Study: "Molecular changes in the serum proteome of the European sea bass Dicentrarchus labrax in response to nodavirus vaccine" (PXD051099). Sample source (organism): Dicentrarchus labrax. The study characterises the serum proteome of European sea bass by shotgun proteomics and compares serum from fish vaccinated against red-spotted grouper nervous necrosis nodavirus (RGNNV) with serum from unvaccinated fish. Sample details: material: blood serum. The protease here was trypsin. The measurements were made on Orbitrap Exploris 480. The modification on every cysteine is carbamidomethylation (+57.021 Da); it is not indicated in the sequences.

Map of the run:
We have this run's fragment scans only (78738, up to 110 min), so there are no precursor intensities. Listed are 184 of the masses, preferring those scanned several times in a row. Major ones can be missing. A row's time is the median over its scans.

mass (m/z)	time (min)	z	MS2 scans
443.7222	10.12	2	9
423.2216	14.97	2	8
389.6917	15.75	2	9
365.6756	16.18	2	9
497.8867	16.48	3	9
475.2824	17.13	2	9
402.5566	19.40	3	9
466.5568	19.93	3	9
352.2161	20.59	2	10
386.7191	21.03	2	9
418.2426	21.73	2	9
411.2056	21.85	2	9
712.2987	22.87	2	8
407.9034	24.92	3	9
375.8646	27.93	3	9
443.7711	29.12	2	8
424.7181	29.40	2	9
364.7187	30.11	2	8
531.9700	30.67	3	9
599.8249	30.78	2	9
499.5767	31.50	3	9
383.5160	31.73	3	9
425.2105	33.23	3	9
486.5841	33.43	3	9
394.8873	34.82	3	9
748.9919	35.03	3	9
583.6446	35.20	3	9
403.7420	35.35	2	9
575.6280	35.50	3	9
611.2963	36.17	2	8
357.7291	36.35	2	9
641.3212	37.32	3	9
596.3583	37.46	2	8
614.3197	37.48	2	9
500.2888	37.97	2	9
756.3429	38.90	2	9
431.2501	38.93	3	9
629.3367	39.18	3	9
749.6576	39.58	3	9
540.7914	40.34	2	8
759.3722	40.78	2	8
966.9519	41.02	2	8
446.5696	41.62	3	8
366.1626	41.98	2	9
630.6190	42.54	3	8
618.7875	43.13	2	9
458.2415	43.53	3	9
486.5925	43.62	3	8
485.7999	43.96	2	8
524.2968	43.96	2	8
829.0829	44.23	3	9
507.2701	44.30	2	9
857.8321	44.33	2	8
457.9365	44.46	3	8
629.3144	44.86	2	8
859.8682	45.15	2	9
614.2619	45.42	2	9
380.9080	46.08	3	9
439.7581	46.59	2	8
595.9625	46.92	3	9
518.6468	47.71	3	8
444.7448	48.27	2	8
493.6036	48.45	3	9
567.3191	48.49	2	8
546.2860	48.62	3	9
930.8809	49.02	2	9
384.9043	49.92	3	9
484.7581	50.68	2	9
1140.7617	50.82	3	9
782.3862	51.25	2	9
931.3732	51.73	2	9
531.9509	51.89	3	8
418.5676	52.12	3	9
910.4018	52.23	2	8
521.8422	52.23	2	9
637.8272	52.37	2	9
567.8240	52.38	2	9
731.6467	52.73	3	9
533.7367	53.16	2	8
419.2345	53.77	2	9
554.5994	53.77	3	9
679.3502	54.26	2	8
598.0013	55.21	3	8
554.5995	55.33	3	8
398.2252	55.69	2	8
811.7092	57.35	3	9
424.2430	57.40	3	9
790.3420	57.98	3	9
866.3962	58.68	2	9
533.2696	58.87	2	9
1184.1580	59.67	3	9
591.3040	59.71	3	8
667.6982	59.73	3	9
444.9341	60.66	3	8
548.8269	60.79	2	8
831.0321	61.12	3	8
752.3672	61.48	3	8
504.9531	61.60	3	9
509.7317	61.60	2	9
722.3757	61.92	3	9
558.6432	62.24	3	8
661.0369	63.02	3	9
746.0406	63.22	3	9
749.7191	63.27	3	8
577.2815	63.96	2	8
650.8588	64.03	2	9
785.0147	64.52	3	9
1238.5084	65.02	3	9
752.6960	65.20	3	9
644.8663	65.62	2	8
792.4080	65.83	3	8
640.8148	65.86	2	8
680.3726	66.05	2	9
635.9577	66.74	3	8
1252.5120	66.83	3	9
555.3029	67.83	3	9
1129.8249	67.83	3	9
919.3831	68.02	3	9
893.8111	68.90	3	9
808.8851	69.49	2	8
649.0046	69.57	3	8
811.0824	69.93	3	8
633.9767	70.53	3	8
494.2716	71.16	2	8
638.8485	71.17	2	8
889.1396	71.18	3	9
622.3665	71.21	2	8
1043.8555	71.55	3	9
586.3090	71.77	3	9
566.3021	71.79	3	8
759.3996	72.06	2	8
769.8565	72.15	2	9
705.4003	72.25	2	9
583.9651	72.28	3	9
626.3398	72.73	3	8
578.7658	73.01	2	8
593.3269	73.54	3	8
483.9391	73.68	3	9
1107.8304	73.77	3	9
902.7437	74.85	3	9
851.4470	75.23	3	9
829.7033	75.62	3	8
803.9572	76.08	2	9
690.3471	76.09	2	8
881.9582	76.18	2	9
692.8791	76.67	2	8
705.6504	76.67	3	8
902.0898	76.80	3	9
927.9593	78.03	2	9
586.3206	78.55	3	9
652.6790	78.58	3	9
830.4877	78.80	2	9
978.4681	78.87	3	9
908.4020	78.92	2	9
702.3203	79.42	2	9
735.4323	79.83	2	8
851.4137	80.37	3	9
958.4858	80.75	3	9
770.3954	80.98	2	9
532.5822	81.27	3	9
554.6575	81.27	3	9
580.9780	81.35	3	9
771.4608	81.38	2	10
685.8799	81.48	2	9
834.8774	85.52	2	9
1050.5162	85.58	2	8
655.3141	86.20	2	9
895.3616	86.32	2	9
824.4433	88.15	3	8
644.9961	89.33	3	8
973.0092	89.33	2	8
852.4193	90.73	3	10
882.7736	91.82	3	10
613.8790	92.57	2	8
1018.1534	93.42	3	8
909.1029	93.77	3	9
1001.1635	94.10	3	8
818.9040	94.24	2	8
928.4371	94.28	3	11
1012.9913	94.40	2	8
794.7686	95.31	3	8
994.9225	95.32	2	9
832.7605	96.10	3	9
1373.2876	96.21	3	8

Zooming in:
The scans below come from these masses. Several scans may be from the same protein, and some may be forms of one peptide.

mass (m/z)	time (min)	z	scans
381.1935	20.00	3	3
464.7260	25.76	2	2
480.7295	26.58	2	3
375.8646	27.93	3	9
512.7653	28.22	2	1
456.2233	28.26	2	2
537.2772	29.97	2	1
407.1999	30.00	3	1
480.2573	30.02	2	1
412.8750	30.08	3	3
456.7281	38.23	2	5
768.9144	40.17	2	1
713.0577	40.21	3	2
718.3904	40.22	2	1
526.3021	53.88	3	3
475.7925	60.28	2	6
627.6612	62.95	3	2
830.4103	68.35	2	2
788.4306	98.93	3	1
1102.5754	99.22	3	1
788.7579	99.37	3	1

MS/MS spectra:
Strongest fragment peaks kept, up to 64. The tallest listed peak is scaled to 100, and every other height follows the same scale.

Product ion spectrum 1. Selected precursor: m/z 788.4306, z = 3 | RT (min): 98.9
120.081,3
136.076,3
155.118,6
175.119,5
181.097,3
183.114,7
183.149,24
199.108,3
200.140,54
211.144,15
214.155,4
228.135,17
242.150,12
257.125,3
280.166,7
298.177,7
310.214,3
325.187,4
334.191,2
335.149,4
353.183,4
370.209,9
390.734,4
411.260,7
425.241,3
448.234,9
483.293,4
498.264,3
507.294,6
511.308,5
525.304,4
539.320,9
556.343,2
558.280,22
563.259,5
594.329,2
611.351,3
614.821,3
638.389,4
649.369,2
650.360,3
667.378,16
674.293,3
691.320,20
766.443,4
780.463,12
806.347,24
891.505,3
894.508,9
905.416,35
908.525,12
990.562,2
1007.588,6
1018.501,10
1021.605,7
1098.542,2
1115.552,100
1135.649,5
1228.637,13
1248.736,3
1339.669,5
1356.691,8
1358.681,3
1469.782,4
Fragment ions: 175.119 -> y1 +R, 335.149 -> y2 +C, 448.234 -> y3 +I, 563.259 -> y4 +D, 691.320 -> y5 +Q, 806.347 -> y6 +D, 905.416 -> y7 +V, 1018.501 -> y8 +I, 1115.552 -> y9 +P, 558.280 -> y9^2, 1228.637 -> y10 +L, 614.821 -> y10^2, 1356.691 -> y11 +Q, 1469.782 -> y12 +I, 228.135 -> b2 +NL, 325.187 -> b3 +P, 525.304 -> b5 +TV, 638.389 -> b6 +L, 766.443 -> b7 +Q, 894.508 -> b8 +Q, 1007.588 -> b9 +I, 1135.649 -> b10 +Q, 1248.736 -> b11 +L, 674.293 -> y5-17, 1339.669 -> y11-17, 507.294 -> b5-18, 990.562 -> b9-17, 200.140 -> a2, 181.097 -> PT-18 internal, 183.149 -> LP-28 internal, 199.108 -> PT internal, 211.144 -> LP internal, 214.155 -> LQ-28 internal, 242.150 -> LQ internal, 257.125 -> QQ internal, 280.166 -> PTV-18 internal, 298.177 -> PTV internal, 310.214 -> PIV internal, 370.209 -> LQQ internal, 411.260 -> LPTV internal, 425.241 -> PIVD internal, 483.293 -> LQQI internal, 539.320 -> PTVLQ internal, 667.378 -> PTVLQQ internal
Best candidate: NLPTVLQQIQLPIVDQDICR
Confidence: 99%
From: Prothrombin (f2, A0A8C4GZG9)

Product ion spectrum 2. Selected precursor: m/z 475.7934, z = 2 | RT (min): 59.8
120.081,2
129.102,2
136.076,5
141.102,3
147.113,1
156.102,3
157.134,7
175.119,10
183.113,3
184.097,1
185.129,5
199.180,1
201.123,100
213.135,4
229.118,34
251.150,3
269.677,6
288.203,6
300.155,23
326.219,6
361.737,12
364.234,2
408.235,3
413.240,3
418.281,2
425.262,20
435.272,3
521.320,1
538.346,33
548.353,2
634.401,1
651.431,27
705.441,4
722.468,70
Fragment ions: 175.119 -> y1 +R, 288.203 -> y2 +L, 425.262 -> y3 +H, 538.346 -> y4 +L, 269.677 -> y4^2, 651.431 -> y5 +L, 326.219 -> y5^2, 722.468 -> y6 +A, 361.737 -> y6^2, 418.281 -> y7^2 +I, 229.118 -> b2 +DI, 300.155 -> b3 +A, 413.240 -> b4 +L, 408.235 -> y3-17, 521.320 -> y4-17, 634.401 -> y5-17, 705.441 -> y6-17, 201.123 -> a2, 157.134 -> IA-28 internal, 185.129 -> IA internal, 251.150 -> LH internal, 364.234 -> LLH internal, 435.272 -> ALLH internal
Best candidate: DIALLHLR
Confidence: 99%
From: Prothrombin (f2, A0A8C4GZG9)

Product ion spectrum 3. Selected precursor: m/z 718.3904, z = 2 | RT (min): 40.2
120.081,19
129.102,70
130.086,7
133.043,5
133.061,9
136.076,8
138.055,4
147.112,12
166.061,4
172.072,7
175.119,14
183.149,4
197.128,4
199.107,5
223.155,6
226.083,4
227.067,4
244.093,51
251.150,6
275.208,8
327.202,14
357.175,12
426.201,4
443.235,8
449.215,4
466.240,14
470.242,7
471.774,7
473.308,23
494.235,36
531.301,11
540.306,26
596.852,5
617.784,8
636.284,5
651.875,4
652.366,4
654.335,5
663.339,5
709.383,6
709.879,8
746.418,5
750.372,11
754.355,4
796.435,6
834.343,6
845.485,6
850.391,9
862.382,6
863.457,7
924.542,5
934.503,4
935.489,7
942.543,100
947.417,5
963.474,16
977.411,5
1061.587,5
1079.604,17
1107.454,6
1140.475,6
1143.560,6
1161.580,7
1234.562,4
Fragment ions: 147.112 -> y1 +K, 275.208 -> y2 +K, 473.308 -> y4 +PT, 746.418 -> y6 +CL, 845.485 -> y7 +V, 942.543 -> y8 +P, 471.774 -> y8^2, 1079.604 -> y9 +H, 540.306 -> y9^2, 596.852 -> y10^2 +I, 244.093 -> b2 +DQ, 357.175 -> b3 +I, 494.235 -> b4 +H, 850.391 -> b7 +PVC, 963.474 -> b8 +L, 1161.580 -> b10 +PT, 129.102 -> y1-18, 130.086 -> y1-17, 924.542 -> y8-18, 1061.587 -> y9-18, 531.301 -> y9-18^2, 651.875 -> y11-18^2, 652.366 -> y11-17^2, 226.083 -> b2-18, 227.067 -> b2-17, 1143.560 -> b10-18, 466.240 -> a4, 709.383 -> p-18^2, 709.879 -> p-17^2, 197.128 -> PV internal, 199.107 -> PT internal, 223.155 -> IH-28 internal, 251.150 -> IH internal, 327.202 -> PTK internal, 470.242 -> PVCL internal, 133.043 -> imm C(cam)
Best candidate: DQIHPVCLPTKK
Confidence: 99%
From: Prothrombin (f2, A0A8C4GZG9)

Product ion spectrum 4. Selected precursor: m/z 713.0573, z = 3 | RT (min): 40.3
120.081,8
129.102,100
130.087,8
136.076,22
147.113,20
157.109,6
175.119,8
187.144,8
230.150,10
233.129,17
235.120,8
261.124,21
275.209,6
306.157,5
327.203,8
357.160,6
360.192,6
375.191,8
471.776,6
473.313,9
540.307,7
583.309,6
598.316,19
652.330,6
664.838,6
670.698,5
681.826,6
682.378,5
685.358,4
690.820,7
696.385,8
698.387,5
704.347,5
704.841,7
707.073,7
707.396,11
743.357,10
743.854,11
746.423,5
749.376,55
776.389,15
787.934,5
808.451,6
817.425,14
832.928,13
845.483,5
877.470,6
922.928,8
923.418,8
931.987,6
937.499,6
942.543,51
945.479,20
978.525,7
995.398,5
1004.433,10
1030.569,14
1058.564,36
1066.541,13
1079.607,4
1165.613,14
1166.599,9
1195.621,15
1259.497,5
Against scan 3, the neutral mass is about 701.38 Da heavier. The peaks in common include that scan's y2, y4, y6, y7, y8, y8^2, y9 and y9^2. Moved by the same mass: scan 3's b2 to 945.479 (b8 here), b3 to 1058.564 (b9 here), b4 to 1195.621 (b10 here).
Fragment ions: 147.113 -> y1 +K, 275.209 -> y2 +K, 473.313 -> y4 +PT, 746.423 -> y6 +CL, 845.483 -> y7 +V, 942.543 -> y8 +P, 471.776 -> y8^2, 1079.607 -> y9 +H, 540.307 -> y9^2, 817.425 -> b7, 945.479 -> b8 +Q, 1058.564 -> b9 +I, 1195.621 -> b10 +H, 598.316 -> b10^2, 696.385 -> b12^2 +PV, 776.389 -> b13^2 +C, 832.928 -> b14^2 +L, 931.987 -> b16^2 +PT, 129.102 -> y1-18, 130.087 -> y1-17, 685.358 -> b6-17, 1030.569 -> a9, 327.203 -> PTK internal, 357.160 -> PVC internal, 120.081 -> imm F
Best candidate: RPVTFTDQIHPVCLPTKK
Confidence: 99%
From: Prothrombin (f2, A0A8C4GZG9)

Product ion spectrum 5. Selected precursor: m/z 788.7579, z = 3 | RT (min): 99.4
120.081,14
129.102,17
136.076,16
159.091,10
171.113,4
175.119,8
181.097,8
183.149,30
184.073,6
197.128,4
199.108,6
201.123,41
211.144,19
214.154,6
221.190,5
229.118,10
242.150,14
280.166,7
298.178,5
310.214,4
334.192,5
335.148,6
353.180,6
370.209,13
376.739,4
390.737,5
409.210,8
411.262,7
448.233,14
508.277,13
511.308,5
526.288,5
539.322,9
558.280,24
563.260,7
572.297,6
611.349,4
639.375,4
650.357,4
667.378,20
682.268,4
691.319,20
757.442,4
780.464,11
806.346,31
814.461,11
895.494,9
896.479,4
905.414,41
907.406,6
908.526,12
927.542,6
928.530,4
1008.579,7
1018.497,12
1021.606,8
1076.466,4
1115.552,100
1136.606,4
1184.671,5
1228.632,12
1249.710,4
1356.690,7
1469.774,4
Compared with scan 1, the neutral mass is about 0.98 Da heavier. Recurring here: scan 1's y6, y7, y8, y9, y9^2, y10, y11 and y12. Shifted by that mass: that scan's b2 to 229.118, b5 to 526.288, b6 to 639.375, b8 to 895.494, b9 to 1008.579.
Fragment ions: 175.119 -> y1 +R, 335.148 -> y2 +C, 448.233 -> y3 +I, 563.260 -> y4 +D, 691.319 -> y5 +Q, 806.346 -> y6 +D, 905.414 -> y7 +V, 1018.497 -> y8 +I, 1115.552 -> y9 +P, 558.280 -> y9^2, 1228.632 -> y10 +L, 1356.690 -> y11 +Q, 1469.774 -> y12 +I, 229.118 -> b2 +N[Deamidated]L, 526.288 -> b5 +PTV, 639.375 -> b6 +L, 895.494 -> b8 +QQ, 1008.579 -> b9 +I, 1249.710 -> b11 +QL, 409.210 -> b4-18, 508.277 -> b5-18, 201.123 -> a2, 298.178 -> a3, 171.113 -> PT-28 internal, 181.097 -> PT-18 internal, 183.149 -> LP-28 internal, 199.108 -> PT internal, 211.144 -> LP internal, 214.154 -> LQ-28 internal, 242.150 -> LQ internal, 310.214 -> PIV internal, 370.209 -> LQQ internal, 411.262 -> LPTV internal, 539.322 -> PTVLQ internal, 667.378 -> PTVLQQ internal
Best candidate: N[Deamidated]LPTVLQQIQLPIVDQDICR
Confidence: 98%
From: Prothrombin (f2, A0A8C4GZG9)

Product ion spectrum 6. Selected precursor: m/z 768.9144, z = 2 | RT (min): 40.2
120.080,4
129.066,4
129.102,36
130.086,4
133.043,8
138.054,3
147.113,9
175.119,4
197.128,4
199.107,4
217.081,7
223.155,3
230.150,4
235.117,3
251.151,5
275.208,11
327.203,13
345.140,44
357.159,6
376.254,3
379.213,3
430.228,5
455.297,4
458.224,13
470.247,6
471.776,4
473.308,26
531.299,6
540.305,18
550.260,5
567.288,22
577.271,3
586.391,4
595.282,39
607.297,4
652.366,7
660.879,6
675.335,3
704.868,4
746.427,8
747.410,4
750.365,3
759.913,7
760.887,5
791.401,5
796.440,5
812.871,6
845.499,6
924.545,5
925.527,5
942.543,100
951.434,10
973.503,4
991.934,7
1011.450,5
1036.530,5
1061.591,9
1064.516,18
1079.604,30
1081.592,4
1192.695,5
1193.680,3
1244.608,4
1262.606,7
Compared with scan 3, this peptide measures about 101.05 Da heavier. The peaks in common include scan 3's y2, y4, y6, y7, y8, y8^2, y9 and y9^2. Moved by the same mass: scan 3's b2 to 345.140 (b3 here), b3 to 458.224 (b4 here), b4 to 595.282 (b5 here), b7 to 951.434 (b8 here), b8 to 1064.516 (b9 here).
Fragment ions: 147.113 -> y1 +K, 275.208 -> y2 +K, 376.254 -> y3 +T, 473.308 -> y4 +P, 586.391 -> y5 +L, 746.427 -> y6 +C, 845.499 -> y7 +V, 942.543 -> y8 +P, 471.776 -> y8^2, 1079.604 -> y9 +H, 540.305 -> y9^2, 1192.695 -> y10 +I, 660.879 -> y11^2 +Q, 217.081 -> b2 +TD, 345.140 -> b3 +Q, 458.224 -> b4 +I, 595.282 -> b5 +H, 791.401 -> b7 +PV, 951.434 -> b8 +C, 1064.516 -> b9 +L, 1262.606 -> b11 +PT, 129.102 -> y1-18, 130.086 -> y1-17, 455.297 -> y4-18, 925.527 -> y8-17, 1061.591 -> y9-18, 531.299 -> y9-18^2, 652.366 -> y11-17^2, 577.271 -> b5-18, 1244.608 -> b11-18, 430.228 -> a4, 567.288 -> a5, 1036.530 -> a9, 759.913 -> p-18^2, 197.128 -> PV internal, 199.107 -> PT internal, 223.155 -> IH-28 internal, 230.150 -> TK internal, 235.117 -> HP internal, 251.151 -> IH internal, 327.203 -> PTK internal, 357.159 -> PVC internal, 133.043 -> imm C(cam)
Best candidate: TDQIHPVCLPTKK
Confidence: 99%
From: Prothrombin (f2, A0A8C4GZG9)

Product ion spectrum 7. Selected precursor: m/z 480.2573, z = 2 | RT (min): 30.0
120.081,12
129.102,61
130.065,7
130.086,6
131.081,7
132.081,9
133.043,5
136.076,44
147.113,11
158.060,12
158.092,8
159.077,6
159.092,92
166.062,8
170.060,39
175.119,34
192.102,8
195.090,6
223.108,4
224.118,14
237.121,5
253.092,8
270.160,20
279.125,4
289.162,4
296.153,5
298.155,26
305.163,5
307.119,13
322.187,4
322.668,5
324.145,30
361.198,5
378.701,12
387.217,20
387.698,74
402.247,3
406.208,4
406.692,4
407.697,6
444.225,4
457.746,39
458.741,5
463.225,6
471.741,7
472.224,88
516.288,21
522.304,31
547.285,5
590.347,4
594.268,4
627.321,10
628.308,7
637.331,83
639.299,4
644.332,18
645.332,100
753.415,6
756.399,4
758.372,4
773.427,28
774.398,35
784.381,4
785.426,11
Fragment ions: 175.119 -> y1 +R, 289.162 -> y2 +N, 402.247 -> y3 +L, 516.288 -> y4 +N, 645.332 -> y5 +E, 773.427 -> y6 +K, 387.217 -> y6^2, 444.225 -> b3 +WKE, 158.092 -> y1-17, 627.321 -> y5-18, 628.308 -> y5-17, 756.399 -> y6-17, 378.701 -> y6-17^2, 298.155 -> b2-17, 471.741 -> p-17^2, 159.092 -> imm W
Best candidate: WKENLNR
Confidence: 99%
From: Prothrombin (f2, A0A8C4GZG9)

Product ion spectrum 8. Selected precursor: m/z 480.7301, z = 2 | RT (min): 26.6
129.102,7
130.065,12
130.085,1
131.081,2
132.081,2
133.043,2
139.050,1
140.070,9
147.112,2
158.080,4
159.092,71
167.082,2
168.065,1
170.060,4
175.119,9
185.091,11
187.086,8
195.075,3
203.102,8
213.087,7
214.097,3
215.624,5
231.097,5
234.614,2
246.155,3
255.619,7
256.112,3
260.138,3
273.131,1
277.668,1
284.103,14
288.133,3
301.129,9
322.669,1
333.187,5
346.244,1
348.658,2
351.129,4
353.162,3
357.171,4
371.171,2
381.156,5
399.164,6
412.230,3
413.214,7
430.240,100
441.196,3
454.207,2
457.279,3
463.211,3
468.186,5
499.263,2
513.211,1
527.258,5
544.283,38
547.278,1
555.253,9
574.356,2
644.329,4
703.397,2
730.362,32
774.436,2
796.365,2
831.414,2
Fragment ions: 175.119 -> y1 +R, 246.155 -> y2 +A, 333.187 -> y3 +S, 430.240 -> y4 +P, 215.624 -> y4^2, 544.283 -> y5 +N, 730.362 -> y6 +W, 831.414 -> y7 +T, 231.097 -> b2 +ET, 412.230 -> y4-18, 413.214 -> y4-17, 527.258 -> y5-17, 357.171 -> y6-17^2, 213.087 -> b2-18, 399.164 -> b3-18, 513.211 -> b4-18, 203.102 -> a2, 167.082 -> PS-18 internal, 185.091 -> PS internal, 260.138 -> TW-28 internal, 288.133 -> TW internal, 301.129 -> WN internal, 159.092 -> imm W
Best candidate: ETWNPSAR
Confidence: 99%
From: Prothrombin (f2, A0A8C4GZG9)
Apparently also in the isolation window: NKITPLAEEVKAK/3 at m/z 480.95, with 147.112 -> y1, 346.244 -> y3, 457.279 -> b4, 574.356 -> y5, 703.397 -> y6, 774.436 -> y7

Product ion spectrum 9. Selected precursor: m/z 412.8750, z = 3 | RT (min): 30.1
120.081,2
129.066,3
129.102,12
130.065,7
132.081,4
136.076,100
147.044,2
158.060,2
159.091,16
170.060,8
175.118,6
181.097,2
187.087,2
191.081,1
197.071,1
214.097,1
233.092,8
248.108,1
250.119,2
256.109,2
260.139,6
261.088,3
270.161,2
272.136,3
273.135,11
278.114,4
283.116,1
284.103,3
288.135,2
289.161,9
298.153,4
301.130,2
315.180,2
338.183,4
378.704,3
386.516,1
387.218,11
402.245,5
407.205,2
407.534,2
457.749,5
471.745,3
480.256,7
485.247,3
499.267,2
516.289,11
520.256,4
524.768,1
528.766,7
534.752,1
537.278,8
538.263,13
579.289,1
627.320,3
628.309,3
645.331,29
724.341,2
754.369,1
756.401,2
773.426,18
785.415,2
Compared with scan 7, the neutral mass is about 277.10 Da heavier. Recurring here: scan 7's y1, y2, y3, y4, y5, y6 and y6^2.
Fragment ions: 175.118 -> y1 +R, 289.161 -> y2 +N, 402.245 -> y3 +L, 516.289 -> y4 +N, 645.331 -> y5 +E, 773.426 -> y6 +K, 387.218 -> y6^2, 480.256 -> y7^2 +W, 537.278 -> y8^2 +N, 278.114 -> b2 +YN, 272.136 -> y2-17, 499.267 -> y4-17, 627.320 -> y5-18, 628.309 -> y5-17, 756.401 -> y6-17, 378.704 -> y6-17^2, 471.745 -> y7-17^2, 528.766 -> y8-17^2, 261.088 -> b2-17, 288.135 -> b4-17^2, 250.119 -> a2, 273.135 -> NW-28 internal, 301.130 -> NW internal, 315.180 -> WK internal, 136.076 -> imm Y, 159.091 -> imm W
Best candidate: YNWKENLNR
Confidence: 99%
From: Prothrombin (f2, A0A8C4GZG9)

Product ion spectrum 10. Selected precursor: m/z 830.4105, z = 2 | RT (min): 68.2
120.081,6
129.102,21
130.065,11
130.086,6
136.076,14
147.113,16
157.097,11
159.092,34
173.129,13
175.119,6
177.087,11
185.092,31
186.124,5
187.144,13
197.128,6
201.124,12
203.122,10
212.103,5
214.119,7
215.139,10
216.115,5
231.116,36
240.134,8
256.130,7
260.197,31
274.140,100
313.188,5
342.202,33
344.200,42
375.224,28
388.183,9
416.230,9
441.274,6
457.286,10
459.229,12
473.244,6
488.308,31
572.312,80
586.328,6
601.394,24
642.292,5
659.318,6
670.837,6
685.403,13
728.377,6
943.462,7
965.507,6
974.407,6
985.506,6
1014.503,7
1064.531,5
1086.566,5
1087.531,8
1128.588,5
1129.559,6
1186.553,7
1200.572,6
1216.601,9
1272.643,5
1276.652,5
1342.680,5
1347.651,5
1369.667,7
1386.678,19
Fragment ions: 177.087 -> y2 +SA, 274.140 -> y3 +P, 388.183 -> y4 +N, 1216.601 -> y11, 201.124 -> b2 +VT, 728.377 -> b7, 985.506 -> b9 +KE, 1086.566 -> b10 +T, 1272.643 -> b11 +W, 1386.678 -> b12 +N, 256.130 -> y3-18, 240.134 -> b3-18, 1369.667 -> b12-17, 173.129 -> a2, 159.092 -> imm W
Best candidate: VTGWGNLKETWNPSA
Confidence: 99%
From: Prothrombin (f2, A0A8C4GZG9)

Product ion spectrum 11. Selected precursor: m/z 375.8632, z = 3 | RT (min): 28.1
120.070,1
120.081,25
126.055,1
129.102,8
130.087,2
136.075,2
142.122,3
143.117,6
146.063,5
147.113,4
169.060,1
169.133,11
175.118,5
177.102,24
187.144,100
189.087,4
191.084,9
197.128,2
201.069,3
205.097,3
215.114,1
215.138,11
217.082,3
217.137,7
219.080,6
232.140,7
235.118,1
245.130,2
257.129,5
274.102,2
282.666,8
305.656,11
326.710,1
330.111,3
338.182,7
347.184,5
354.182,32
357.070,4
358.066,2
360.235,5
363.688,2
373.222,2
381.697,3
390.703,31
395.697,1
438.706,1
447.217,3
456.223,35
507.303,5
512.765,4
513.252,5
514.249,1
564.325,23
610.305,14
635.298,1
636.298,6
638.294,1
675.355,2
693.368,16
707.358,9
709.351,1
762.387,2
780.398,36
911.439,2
Fragment ions: 175.118 -> y1 +R, 232.140 -> y2 +G, 360.235 -> y3 +K, 507.303 -> y4 +F, 564.325 -> y5 +G, 282.666 -> y5^2, 693.368 -> y6 +E, 347.184 -> y6^2, 780.398 -> y7 +S, 390.703 -> y7^2, 911.439 -> y8 +M, 456.223 -> y8^2, 512.765 -> y9^2 +L, 215.138 -> b2 +TL, 215.114 -> y2-17, 675.355 -> y6-18, 338.182 -> y6-18^2, 762.387 -> y7-18, 381.697 -> y7-18^2, 447.217 -> y8-18^2, 197.128 -> b2-18, 187.144 -> a2, 177.102 -> GF-28 internal, 189.087 -> SE-28 internal, 191.084 -> MS-28 internal, 201.069 -> MS-18 internal, 205.097 -> GF internal, 217.082 -> SE internal, 217.137 -> LM-28 internal, 219.080 -> MS internal, 245.130 -> LM internal, 274.102 -> SEG internal, 120.081 -> imm F
Best candidate: TLMSEGFKGR
Confidence: 99%
From: Prothrombin (f2, A0A8C4GZG9)

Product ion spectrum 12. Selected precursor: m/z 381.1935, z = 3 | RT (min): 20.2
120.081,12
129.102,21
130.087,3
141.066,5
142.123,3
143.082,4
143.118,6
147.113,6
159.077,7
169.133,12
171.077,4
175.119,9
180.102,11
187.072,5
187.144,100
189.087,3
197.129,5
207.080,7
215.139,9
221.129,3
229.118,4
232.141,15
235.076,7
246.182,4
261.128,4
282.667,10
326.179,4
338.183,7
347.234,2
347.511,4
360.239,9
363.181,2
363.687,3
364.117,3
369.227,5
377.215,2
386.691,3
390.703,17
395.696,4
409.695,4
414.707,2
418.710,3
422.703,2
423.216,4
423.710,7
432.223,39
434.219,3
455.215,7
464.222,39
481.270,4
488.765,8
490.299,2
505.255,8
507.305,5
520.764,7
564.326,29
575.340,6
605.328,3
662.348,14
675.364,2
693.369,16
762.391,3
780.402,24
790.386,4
Relative to scan 11, the neutral mass is about 15.99 Da heavier. Recurring here: that scan's y2, y3, y4, y5, y5^2, y6, y7 and y7^2. Moved by the same mass, divided by the ion's charge: scan 11's y8^2 to 464.222, y9^2 to 520.764.
Fragment ions: 175.119 -> y1 +R, 232.141 -> y2 +G, 360.239 -> y3 +K, 507.305 -> y4 +F, 564.326 -> y5 +G, 282.667 -> y5^2, 693.369 -> y6 +E, 780.402 -> y7 +S, 390.703 -> y7^2, 464.222 -> y8^2 +M[Oxidation], 520.764 -> y9^2 +L, 347.511 -> y9^3, 215.139 -> b2 +TL, 675.364 -> y6-18, 338.183 -> y6-18^2, 762.391 -> y7-18, 432.223 -> y8-64^2, 455.215 -> y8-18^2, 488.765 -> y9-64^2, 197.129 -> b2-18, 187.144 -> a2, 159.077 -> EG-28 internal, 187.072 -> EG internal, 207.080 -> M[Oxidation]S-28 internal, 235.076 -> M[Oxidation]S internal, 261.128 -> LM[Oxidation] internal, 364.117 -> M[Oxidation]SE internal, 120.081 -> imm F
Best candidate: TLM[Oxidation]SEGFKGR
Confidence: 99%
From: Prothrombin (f2, A0A8C4GZG9)
Apparently also in the isolation window: VGDLTTR/2 at m/z 381.21, with 377.215 -> y3, 490.299 -> y4, 605.328 -> y5, 662.348 -> y6

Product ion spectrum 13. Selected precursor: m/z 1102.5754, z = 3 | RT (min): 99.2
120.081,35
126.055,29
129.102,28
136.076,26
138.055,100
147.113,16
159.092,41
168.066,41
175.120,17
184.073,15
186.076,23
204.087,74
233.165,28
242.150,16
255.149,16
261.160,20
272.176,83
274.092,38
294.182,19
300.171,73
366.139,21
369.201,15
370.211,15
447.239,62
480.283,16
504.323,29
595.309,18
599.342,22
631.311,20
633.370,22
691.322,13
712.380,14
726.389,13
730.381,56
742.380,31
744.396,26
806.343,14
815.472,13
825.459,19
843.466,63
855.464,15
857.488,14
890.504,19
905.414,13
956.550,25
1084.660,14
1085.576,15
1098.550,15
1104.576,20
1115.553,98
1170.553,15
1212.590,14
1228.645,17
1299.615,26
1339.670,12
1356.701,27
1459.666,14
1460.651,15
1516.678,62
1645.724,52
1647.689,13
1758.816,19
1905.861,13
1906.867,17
Fragment ions: 175.120 -> y1 +R, 691.322 -> y5, 806.343 -> y6 +D, 905.414 -> y7 +V, 1115.553 -> y9 +PI, 1228.645 -> y10 +L, 1356.701 -> y11 +Q, 1339.670 -> y11-17, 726.389 -> y12-18^2, 159.092 -> imm W
Best candidate: ETWNPSARNLPTVLQQIQLPIVDQDICR as its M+1 isotope
Confidence: 65%
Other contenders: ETWN[Deamidated]PSARNLPTVLQQIQLPIVDQDICR (20%); ETWNPSARN[Deamidated]LPTVLQQIQLPIVDQDICR (5%)
A deamidated peptide is hard to tell from a heavier isotope of the unmodified one.
From: Prothrombin (f2, A0A8C4GZG9)

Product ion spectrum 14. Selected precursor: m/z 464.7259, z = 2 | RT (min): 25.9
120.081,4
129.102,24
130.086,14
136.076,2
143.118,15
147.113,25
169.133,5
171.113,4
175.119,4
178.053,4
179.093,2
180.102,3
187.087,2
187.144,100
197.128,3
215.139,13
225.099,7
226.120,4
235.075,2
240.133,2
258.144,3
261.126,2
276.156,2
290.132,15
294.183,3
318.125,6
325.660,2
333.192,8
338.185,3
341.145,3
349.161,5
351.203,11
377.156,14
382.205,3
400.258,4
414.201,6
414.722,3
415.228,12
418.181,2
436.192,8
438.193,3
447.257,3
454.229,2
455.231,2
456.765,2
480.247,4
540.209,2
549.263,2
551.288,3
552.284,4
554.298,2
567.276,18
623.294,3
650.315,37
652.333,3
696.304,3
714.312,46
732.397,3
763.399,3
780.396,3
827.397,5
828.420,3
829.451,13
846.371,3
Compared with scan 12, the neutral mass is about 213.12 Da lighter. Shared peaks include scan 12's b2. Moved by the same mass: scan 12's y3 to 147.113 (y1 here), y4 to 294.183 (y2 here), y5 to 351.203 (y3 here), y6 to 480.247 (y4 here), y7 to 567.276 (y5 here).
Fragment ions: 147.113 -> y1 +K, 294.183 -> y2 +F, 351.203 -> y3 +G, 480.247 -> y4 +E, 567.276 -> y5 +S, 714.312 -> y6 +M[Oxidation], 827.397 -> y7 +L, 414.201 -> y7^2, 215.139 -> b2 +TL, 129.102 -> y1-18, 130.086 -> y1-17, 333.192 -> y3-18, 549.263 -> y5-18, 650.315 -> y6-64, 696.304 -> y6-18, 763.399 -> y7-64, 382.205 -> y7-64^2, 197.128 -> b2-18, 187.144 -> a2, 235.075 -> M[Oxidation]S internal, 261.126 -> LM[Oxidation] internal, 120.081 -> imm F
Best candidate: TLM[Oxidation]SEGFK
Confidence: 99%
From: Prothrombin (f2, A0A8C4GZG9)

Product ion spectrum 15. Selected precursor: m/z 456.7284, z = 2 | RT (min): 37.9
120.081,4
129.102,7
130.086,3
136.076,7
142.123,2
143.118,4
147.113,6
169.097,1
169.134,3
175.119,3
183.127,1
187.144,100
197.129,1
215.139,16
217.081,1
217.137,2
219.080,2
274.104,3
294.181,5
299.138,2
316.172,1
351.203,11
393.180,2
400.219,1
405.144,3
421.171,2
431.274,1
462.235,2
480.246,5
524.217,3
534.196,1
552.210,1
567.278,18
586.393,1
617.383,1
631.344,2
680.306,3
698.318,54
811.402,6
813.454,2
Relative to scan 14, this peptide measures about 16.00 Da lighter. The peaks in common include that scan's b2, y1, y2, y3, y4 and y5. Shifted by that mass: that scan's y6 to 698.318, y7 to 811.402.
Fragment ions: 147.113 -> y1 +K, 294.181 -> y2 +F, 351.203 -> y3 +G, 480.246 -> y4 +E, 567.278 -> y5 +S, 698.318 -> y6 +M, 811.402 -> y7 +L, 215.139 -> b2 +TL, 129.102 -> y1-18, 130.086 -> y1-17, 462.235 -> y4-18, 680.306 -> y6-18, 197.129 -> b2-18, 187.144 -> a2, 217.081 -> SE internal, 219.080 -> MS internal, 274.104 -> SEG internal, 405.144 -> MSEG internal, 421.171 -> SEGF internal, 120.081 -> imm F
Best candidate: TLMSEGFK
Confidence: 99%
From: Prothrombin (f2, A0A8C4GZG9)

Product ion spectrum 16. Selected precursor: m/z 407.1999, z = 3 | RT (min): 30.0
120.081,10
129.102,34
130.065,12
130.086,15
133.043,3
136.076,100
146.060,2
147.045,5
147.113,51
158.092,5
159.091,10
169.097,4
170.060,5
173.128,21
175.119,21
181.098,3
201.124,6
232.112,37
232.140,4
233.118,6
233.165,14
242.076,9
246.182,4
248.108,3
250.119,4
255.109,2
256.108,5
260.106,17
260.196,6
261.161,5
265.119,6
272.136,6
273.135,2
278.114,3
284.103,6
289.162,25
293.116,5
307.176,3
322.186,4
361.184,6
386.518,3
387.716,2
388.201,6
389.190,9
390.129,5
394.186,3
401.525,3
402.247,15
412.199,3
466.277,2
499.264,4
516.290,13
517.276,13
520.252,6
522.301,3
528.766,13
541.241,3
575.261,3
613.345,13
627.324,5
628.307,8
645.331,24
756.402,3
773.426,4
Compared with scan 9, this peptide measures about 17.03 Da lighter. The peaks in common include scan 9's y1, y2, y3, y4, y5 and y6. Moved by the same mass, divided by the ion's charge: scan 9's y8^2 to 528.766.
Fragment ions: 175.119 -> y1 +R, 289.162 -> y2 +N, 402.247 -> y3 +L, 516.290 -> y4 +N, 645.331 -> y5 +E, 773.426 -> y6 +K, 528.766 -> y8^2 +N[Ammonia-loss]W, 575.261 -> b4, 158.092 -> y1-17, 272.136 -> y2-17, 499.264 -> y4-17, 627.324 -> y5-18, 628.307 -> y5-17, 756.402 -> y6-17, 520.252 -> y8-17^2, 401.525 -> p-17^3, 256.108 -> N[Ammonia-loss]W-28 internal, 284.103 -> N[Ammonia-loss]W internal, 412.199 -> N[Ammonia-loss]WK internal, 541.241 -> N[Ammonia-loss]WKE internal, 136.076 -> imm Y, 159.091 -> imm W
Best candidate: YN[Ammonia-loss]WKENLNR
Confidence: 65%
From: Prothrombin (f2, A0A8C4GZG9), if the peptide is right

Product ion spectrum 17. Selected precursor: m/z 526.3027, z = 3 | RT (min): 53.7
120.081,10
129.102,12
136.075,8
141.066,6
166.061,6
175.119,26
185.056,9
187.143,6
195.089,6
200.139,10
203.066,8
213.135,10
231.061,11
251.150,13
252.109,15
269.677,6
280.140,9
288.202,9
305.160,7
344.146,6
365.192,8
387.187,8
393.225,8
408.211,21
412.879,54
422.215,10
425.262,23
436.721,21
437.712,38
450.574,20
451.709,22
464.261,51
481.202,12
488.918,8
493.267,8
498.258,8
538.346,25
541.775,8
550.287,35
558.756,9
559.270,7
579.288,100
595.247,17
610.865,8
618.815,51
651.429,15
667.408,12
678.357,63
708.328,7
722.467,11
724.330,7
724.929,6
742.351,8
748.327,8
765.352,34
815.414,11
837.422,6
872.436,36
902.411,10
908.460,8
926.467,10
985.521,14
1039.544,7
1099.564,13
Relative to scan 2, this peptide measures about 626.31 Da heavier. The peaks in common include that scan's y1, y2, y3, y4, y4^2, y5 and y6. Shifted by that mass: that scan's b3 to 926.467 (b8 here), b4 to 1039.544 (b9 here).
Fragment ions: 175.119 -> y1 +R, 288.202 -> y2 +L, 425.262 -> y3 +H, 213.135 -> y3^2, 538.346 -> y4 +L, 269.677 -> y4^2, 651.429 -> y5 +L, 722.467 -> y6 +A, 610.865 -> y10^2, 667.408 -> y11^2 +L, 742.351 -> b6, 926.467 -> b8 +IA, 1039.544 -> b9 +L, 305.160 -> b5-18^2, 724.330 -> b6-18, 837.422 -> b7-18, 908.460 -> b8-18
Best candidate: ENLNRDIALLHLR
Confidence: 99%
From: Prothrombin (f2, A0A8C4GZG9)

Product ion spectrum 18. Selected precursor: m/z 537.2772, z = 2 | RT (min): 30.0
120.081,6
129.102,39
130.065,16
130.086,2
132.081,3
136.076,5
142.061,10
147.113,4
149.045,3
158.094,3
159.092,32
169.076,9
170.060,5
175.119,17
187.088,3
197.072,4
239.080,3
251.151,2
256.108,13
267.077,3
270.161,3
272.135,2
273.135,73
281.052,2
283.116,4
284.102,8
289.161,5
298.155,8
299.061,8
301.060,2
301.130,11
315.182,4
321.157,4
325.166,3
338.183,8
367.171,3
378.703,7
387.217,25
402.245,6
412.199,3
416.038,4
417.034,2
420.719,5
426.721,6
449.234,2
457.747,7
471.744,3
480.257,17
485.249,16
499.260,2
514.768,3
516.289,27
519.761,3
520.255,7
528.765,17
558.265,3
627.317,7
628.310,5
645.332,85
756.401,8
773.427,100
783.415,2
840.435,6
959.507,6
Against scan 7, this peptide measures about 114.04 Da heavier. Shared peaks include scan 7's y1, y2, y3, y4, y5, y6 and y6^2. Moved by the same mass: that scan's b3 to 558.265 (b4 here).
Fragment ions: 175.119 -> y1 +R, 289.161 -> y2 +N, 402.245 -> y3 +L, 516.289 -> y4 +N, 645.332 -> y5 +E, 773.427 -> y6 +K, 387.217 -> y6^2, 959.507 -> y7 +W, 480.257 -> y7^2, 301.130 -> b2 +NW, 558.265 -> b4 +KE, 158.094 -> y1-17, 272.135 -> y2-17, 499.260 -> y4-17, 627.317 -> y5-18, 628.310 -> y5-17, 756.401 -> y6-17, 378.703 -> y6-17^2, 471.744 -> y7-17^2, 283.116 -> b2-18, 284.102 -> b2-17, 412.199 -> b3-17, 273.135 -> a2, 528.765 -> p-17^2, 315.182 -> WK internal, 159.092 -> imm W
Best candidate: NWKENLNR
Confidence: 99%
From: Prothrombin (f2, A0A8C4GZG9)

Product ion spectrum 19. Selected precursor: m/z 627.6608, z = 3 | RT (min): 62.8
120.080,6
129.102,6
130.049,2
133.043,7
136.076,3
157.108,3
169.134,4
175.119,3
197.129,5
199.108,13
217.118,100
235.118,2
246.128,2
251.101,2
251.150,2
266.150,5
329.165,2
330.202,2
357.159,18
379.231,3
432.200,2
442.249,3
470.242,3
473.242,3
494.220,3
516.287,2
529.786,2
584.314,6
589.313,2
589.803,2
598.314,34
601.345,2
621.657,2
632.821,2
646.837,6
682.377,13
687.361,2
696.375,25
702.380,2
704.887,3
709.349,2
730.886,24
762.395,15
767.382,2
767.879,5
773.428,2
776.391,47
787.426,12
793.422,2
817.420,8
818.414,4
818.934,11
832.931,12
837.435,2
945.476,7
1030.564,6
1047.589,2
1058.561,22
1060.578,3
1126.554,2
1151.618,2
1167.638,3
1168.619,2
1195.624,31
Relative to scan 4, this peptide measures about 256.19 Da lighter. Recurring here: that scan's b7, b8, b9, b10, b10^2, b12^2, b13^2 and b14^2. Shifted by that mass: that scan's y4 to 217.118 (y2 here).
Fragment ions: 217.118 -> y2 +PT, 330.202 -> y3 +L, 601.345 -> b5, 817.420 -> b7 +TD, 945.476 -> b8 +Q, 473.242 -> b8^2, 1058.561 -> b9 +I, 529.786 -> b9^2, 1195.624 -> b10 +H, 598.314 -> b10^2, 646.837 -> b11^2 +P, 696.375 -> b12^2 +V, 776.391 -> b13^2 +C, 832.931 -> b14^2 +L, 199.108 -> y2-18, 584.314 -> b5-17, 589.313 -> b10-18^2, 589.803 -> b10-17^2, 687.361 -> b12-18^2, 767.382 -> b13-18^2, 767.879 -> b13-17^2, 1030.564 -> a9, 621.657 -> p-18^3, 169.134 -> PV-28 internal, 197.129 -> PV internal, 235.118 -> HP internal, 251.150 -> IH internal, 357.159 -> PVC internal, 470.242 -> PVCL internal, 494.220 -> HPVC internal, 120.080 -> imm F, 133.043 -> imm C(cam)
Best candidate: RPVTFTDQIHPVCLPT
Confidence: 99%
From: Prothrombin (f2, A0A8C4GZG9)

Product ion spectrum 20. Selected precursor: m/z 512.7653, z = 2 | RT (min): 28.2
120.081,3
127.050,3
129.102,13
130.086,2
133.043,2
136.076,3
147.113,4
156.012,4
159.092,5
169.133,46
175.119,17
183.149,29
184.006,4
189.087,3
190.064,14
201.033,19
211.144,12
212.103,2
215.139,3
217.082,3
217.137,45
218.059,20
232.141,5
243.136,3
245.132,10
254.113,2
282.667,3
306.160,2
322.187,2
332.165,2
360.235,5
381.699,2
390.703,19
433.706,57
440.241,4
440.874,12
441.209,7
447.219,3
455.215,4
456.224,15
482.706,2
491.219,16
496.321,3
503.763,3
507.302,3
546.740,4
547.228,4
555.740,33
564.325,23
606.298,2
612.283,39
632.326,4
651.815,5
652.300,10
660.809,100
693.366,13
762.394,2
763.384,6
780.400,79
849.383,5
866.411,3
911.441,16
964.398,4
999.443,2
Against scan 11, the neutral mass is about 101.05 Da lighter. The peaks in common include that scan's y4, y5, y5^2, y6, y7, y7^2, y8 and y8^2.
Fragment ions: 175.119 -> y1 +R, 232.141 -> y2 +G, 360.235 -> y3 +K, 507.302 -> y4 +F, 564.325 -> y5 +G, 282.667 -> y5^2, 693.366 -> y6 +E, 780.400 -> y7 +S, 390.703 -> y7^2, 911.441 -> y8 +M, 456.224 -> y8^2, 245.132 -> b2 +LM, 332.165 -> b3 +S, 762.394 -> y7-18, 381.699 -> y7-18^2, 447.219 -> y8-18^2, 217.137 -> a2, 503.763 -> p-18^2, 120.081 -> imm F
Best candidate: LMSEGFKGR
Confidence: 99%
From: Prothrombin (f2, A0A8C4GZG9)

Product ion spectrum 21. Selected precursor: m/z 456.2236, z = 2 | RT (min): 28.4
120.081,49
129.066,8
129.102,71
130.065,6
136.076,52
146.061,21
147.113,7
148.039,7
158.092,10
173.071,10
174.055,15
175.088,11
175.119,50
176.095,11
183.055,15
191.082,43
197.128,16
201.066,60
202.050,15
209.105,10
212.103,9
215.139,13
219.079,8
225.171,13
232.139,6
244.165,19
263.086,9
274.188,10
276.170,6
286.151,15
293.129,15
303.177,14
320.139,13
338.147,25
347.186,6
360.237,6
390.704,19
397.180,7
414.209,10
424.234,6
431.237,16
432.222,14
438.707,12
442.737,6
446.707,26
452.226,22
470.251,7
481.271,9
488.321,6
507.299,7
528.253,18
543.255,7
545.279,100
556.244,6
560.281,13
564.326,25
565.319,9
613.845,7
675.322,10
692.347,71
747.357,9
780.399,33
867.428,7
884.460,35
Compared with scan 20, the neutral mass is about 113.08 Da lighter. The peaks in common include scan 20's y1, y2, y3, y4, y5, y7 and y7^2. Shifted by that mass: scan 20's b3 to 219.079 (b2 here).
Fragment ions: 175.119 -> y1 +R, 232.139 -> y2 +G, 360.237 -> y3 +K, 507.299 -> y4 +F, 564.326 -> y5 +G, 347.186 -> y6^2 +E, 780.399 -> y7 +S, 390.704 -> y7^2, 219.079 -> b2 +MS, 158.092 -> y1-17, 201.066 -> b2-18, 191.082 -> a2, 120.081 -> imm F
Best candidate: MSEGFKGR
Confidence: 99%
From: Prothrombin (f2, A0A8C4GZG9)

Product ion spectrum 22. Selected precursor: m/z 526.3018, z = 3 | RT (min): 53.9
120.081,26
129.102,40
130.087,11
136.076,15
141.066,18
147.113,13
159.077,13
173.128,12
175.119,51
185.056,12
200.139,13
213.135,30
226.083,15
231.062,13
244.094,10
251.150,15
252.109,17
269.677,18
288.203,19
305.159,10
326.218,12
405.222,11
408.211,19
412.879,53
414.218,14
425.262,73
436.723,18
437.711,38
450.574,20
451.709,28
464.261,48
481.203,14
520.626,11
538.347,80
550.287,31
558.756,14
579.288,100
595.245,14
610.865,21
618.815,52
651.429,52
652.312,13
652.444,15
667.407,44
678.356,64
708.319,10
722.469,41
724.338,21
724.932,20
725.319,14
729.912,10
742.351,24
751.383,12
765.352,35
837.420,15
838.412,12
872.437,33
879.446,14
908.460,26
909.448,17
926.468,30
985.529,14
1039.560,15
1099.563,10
Same precursor as scan 17 and at about the same time. Shared peaks include scan 17's y3, y3^2, y4, y4^2, y5, y6, y10^2 and y11^2.
Fragment ions: 175.119 -> y1 +R, 288.203 -> y2 +L, 425.262 -> y3 +H, 213.135 -> y3^2, 538.347 -> y4 +L, 269.677 -> y4^2, 651.429 -> y5 +L, 326.218 -> y5^2, 722.469 -> y6 +A, 610.865 -> y10^2, 667.407 -> y11^2 +L, 244.094 -> b2 +EN, 742.351 -> b6, 926.468 -> b8 +IA, 1039.560 -> b9 +L, 226.083 -> b2-18, 305.159 -> b5-18^2, 724.338 -> b6-18, 725.319 -> b6-17, 837.420 -> b7-18, 838.412 -> b7-17, 908.460 -> b8-18, 909.448 -> b8-17, 520.626 -> p-17^3, 251.150 -> LH internal
Best candidate: ENLNRDIALLHLR
Confidence: 99%
From: Prothrombin (f2, A0A8C4GZG9)

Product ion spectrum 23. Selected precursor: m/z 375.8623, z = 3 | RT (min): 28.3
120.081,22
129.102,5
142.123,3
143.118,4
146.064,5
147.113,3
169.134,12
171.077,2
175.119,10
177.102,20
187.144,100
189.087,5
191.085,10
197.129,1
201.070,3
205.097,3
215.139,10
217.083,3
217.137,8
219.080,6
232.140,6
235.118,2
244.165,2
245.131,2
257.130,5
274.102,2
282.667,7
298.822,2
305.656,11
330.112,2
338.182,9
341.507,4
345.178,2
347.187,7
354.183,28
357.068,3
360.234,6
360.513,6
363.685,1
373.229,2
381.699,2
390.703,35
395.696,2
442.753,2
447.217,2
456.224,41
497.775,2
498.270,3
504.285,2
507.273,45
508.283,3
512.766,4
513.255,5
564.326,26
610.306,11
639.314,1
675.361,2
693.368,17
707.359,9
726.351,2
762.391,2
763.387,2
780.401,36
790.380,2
The same precursor as scan 11 and at about the same time. The peaks in common include scan 11's y5, y5^2, y6, y6^2, y7, y7^2, y8^2 and y9^2.
Fragment ions: 175.119 -> y1 +R, 232.140 -> y2 +G, 360.234 -> y3 +K, 564.326 -> y5 +GF, 282.667 -> y5^2, 693.368 -> y6 +E, 347.187 -> y6^2, 780.401 -> y7 +S, 390.703 -> y7^2, 456.224 -> y8^2 +M, 512.766 -> y9^2 +L, 215.139 -> b2 +TL, 675.361 -> y6-18, 338.182 -> y6-18^2, 762.391 -> y7-18, 381.699 -> y7-18^2, 447.217 -> y8-18^2, 197.129 -> b2-18, 187.144 -> a2, 177.102 -> GF-28 internal, 189.087 -> SE-28 internal, 191.085 -> MS-28 internal, 201.070 -> MS-18 internal, 205.097 -> GF internal, 217.083 -> SE internal, 217.137 -> LM-28 internal, 219.080 -> MS internal, 245.131 -> LM internal, 274.102 -> SEG internal, 120.081 -> imm F
Best candidate: TLMSEGFKGR
Confidence: 99%
From: Prothrombin (f2, A0A8C4GZG9)

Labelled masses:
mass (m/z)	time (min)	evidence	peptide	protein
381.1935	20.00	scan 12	TLM[Oxidation]SEGFKGR	Prothrombin (A0A8C4GZG9)
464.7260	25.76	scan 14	TLM[Oxidation]SEGFK	Prothrombin (A0A8C4GZG9)
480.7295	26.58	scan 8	ETWNPSAR	Prothrombin (A0A8C4GZG9)
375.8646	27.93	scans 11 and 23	TLMSEGFKGR	Prothrombin (A0A8C4GZG9)
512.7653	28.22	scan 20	LMSEGFKGR	Prothrombin (A0A8C4GZG9)
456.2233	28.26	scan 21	MSEGFKGR	Prothrombin (A0A8C4GZG9)
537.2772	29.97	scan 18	NWKENLNR	Prothrombin (A0A8C4GZG9)
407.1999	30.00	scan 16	YN[Ammonia-loss]WKENLNR (uncertain)	Prothrombin (A0A8C4GZG9), if the peptide is right
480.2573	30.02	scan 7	WKENLNR	Prothrombin (A0A8C4GZG9)
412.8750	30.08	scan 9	YNWKENLNR	Prothrombin (A0A8C4GZG9)
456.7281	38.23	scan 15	TLMSEGFK	Prothrombin (A0A8C4GZG9)
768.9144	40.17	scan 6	TDQIHPVCLPTKK	Prothrombin (A0A8C4GZG9)
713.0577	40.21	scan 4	RPVTFTDQIHPVCLPTKK	Prothrombin (A0A8C4GZG9)
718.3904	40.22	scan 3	DQIHPVCLPTKK	Prothrombin (A0A8C4GZG9)
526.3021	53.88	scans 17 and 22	ENLNRDIALLHLR	Prothrombin (A0A8C4GZG9)
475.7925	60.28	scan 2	DIALLHLR	Prothrombin (A0A8C4GZG9)
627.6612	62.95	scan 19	RPVTFTDQIHPVCLPT	Prothrombin (A0A8C4GZG9)
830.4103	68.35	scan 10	VTGWGNLKETWNPSA	Prothrombin (A0A8C4GZG9)
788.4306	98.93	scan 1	NLPTVLQQIQLPIVDQDICR	Prothrombin (A0A8C4GZG9)
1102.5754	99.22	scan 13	ETWNPSARNLPTVLQQIQLPIVDQDICR as its M+1 isotope (uncertain)	Prothrombin (A0A8C4GZG9)
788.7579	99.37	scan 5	N[Deamidated]LPTVLQQIQLPIVDQDICR	Prothrombin (A0A8C4GZG9)

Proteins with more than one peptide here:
- Scans 1, 2, 3, 4, 5, 6, 7, 8, 9, 10, 11, 12, 13, 14, 15, 17, 18, 19, 20, 21, 22 and 23: 17 peptides of Prothrombin (f2, A0A8C4GZG9). These scans cover residues 446-480 and 484-529 of its 618 residues. Scan 16 may belong here too.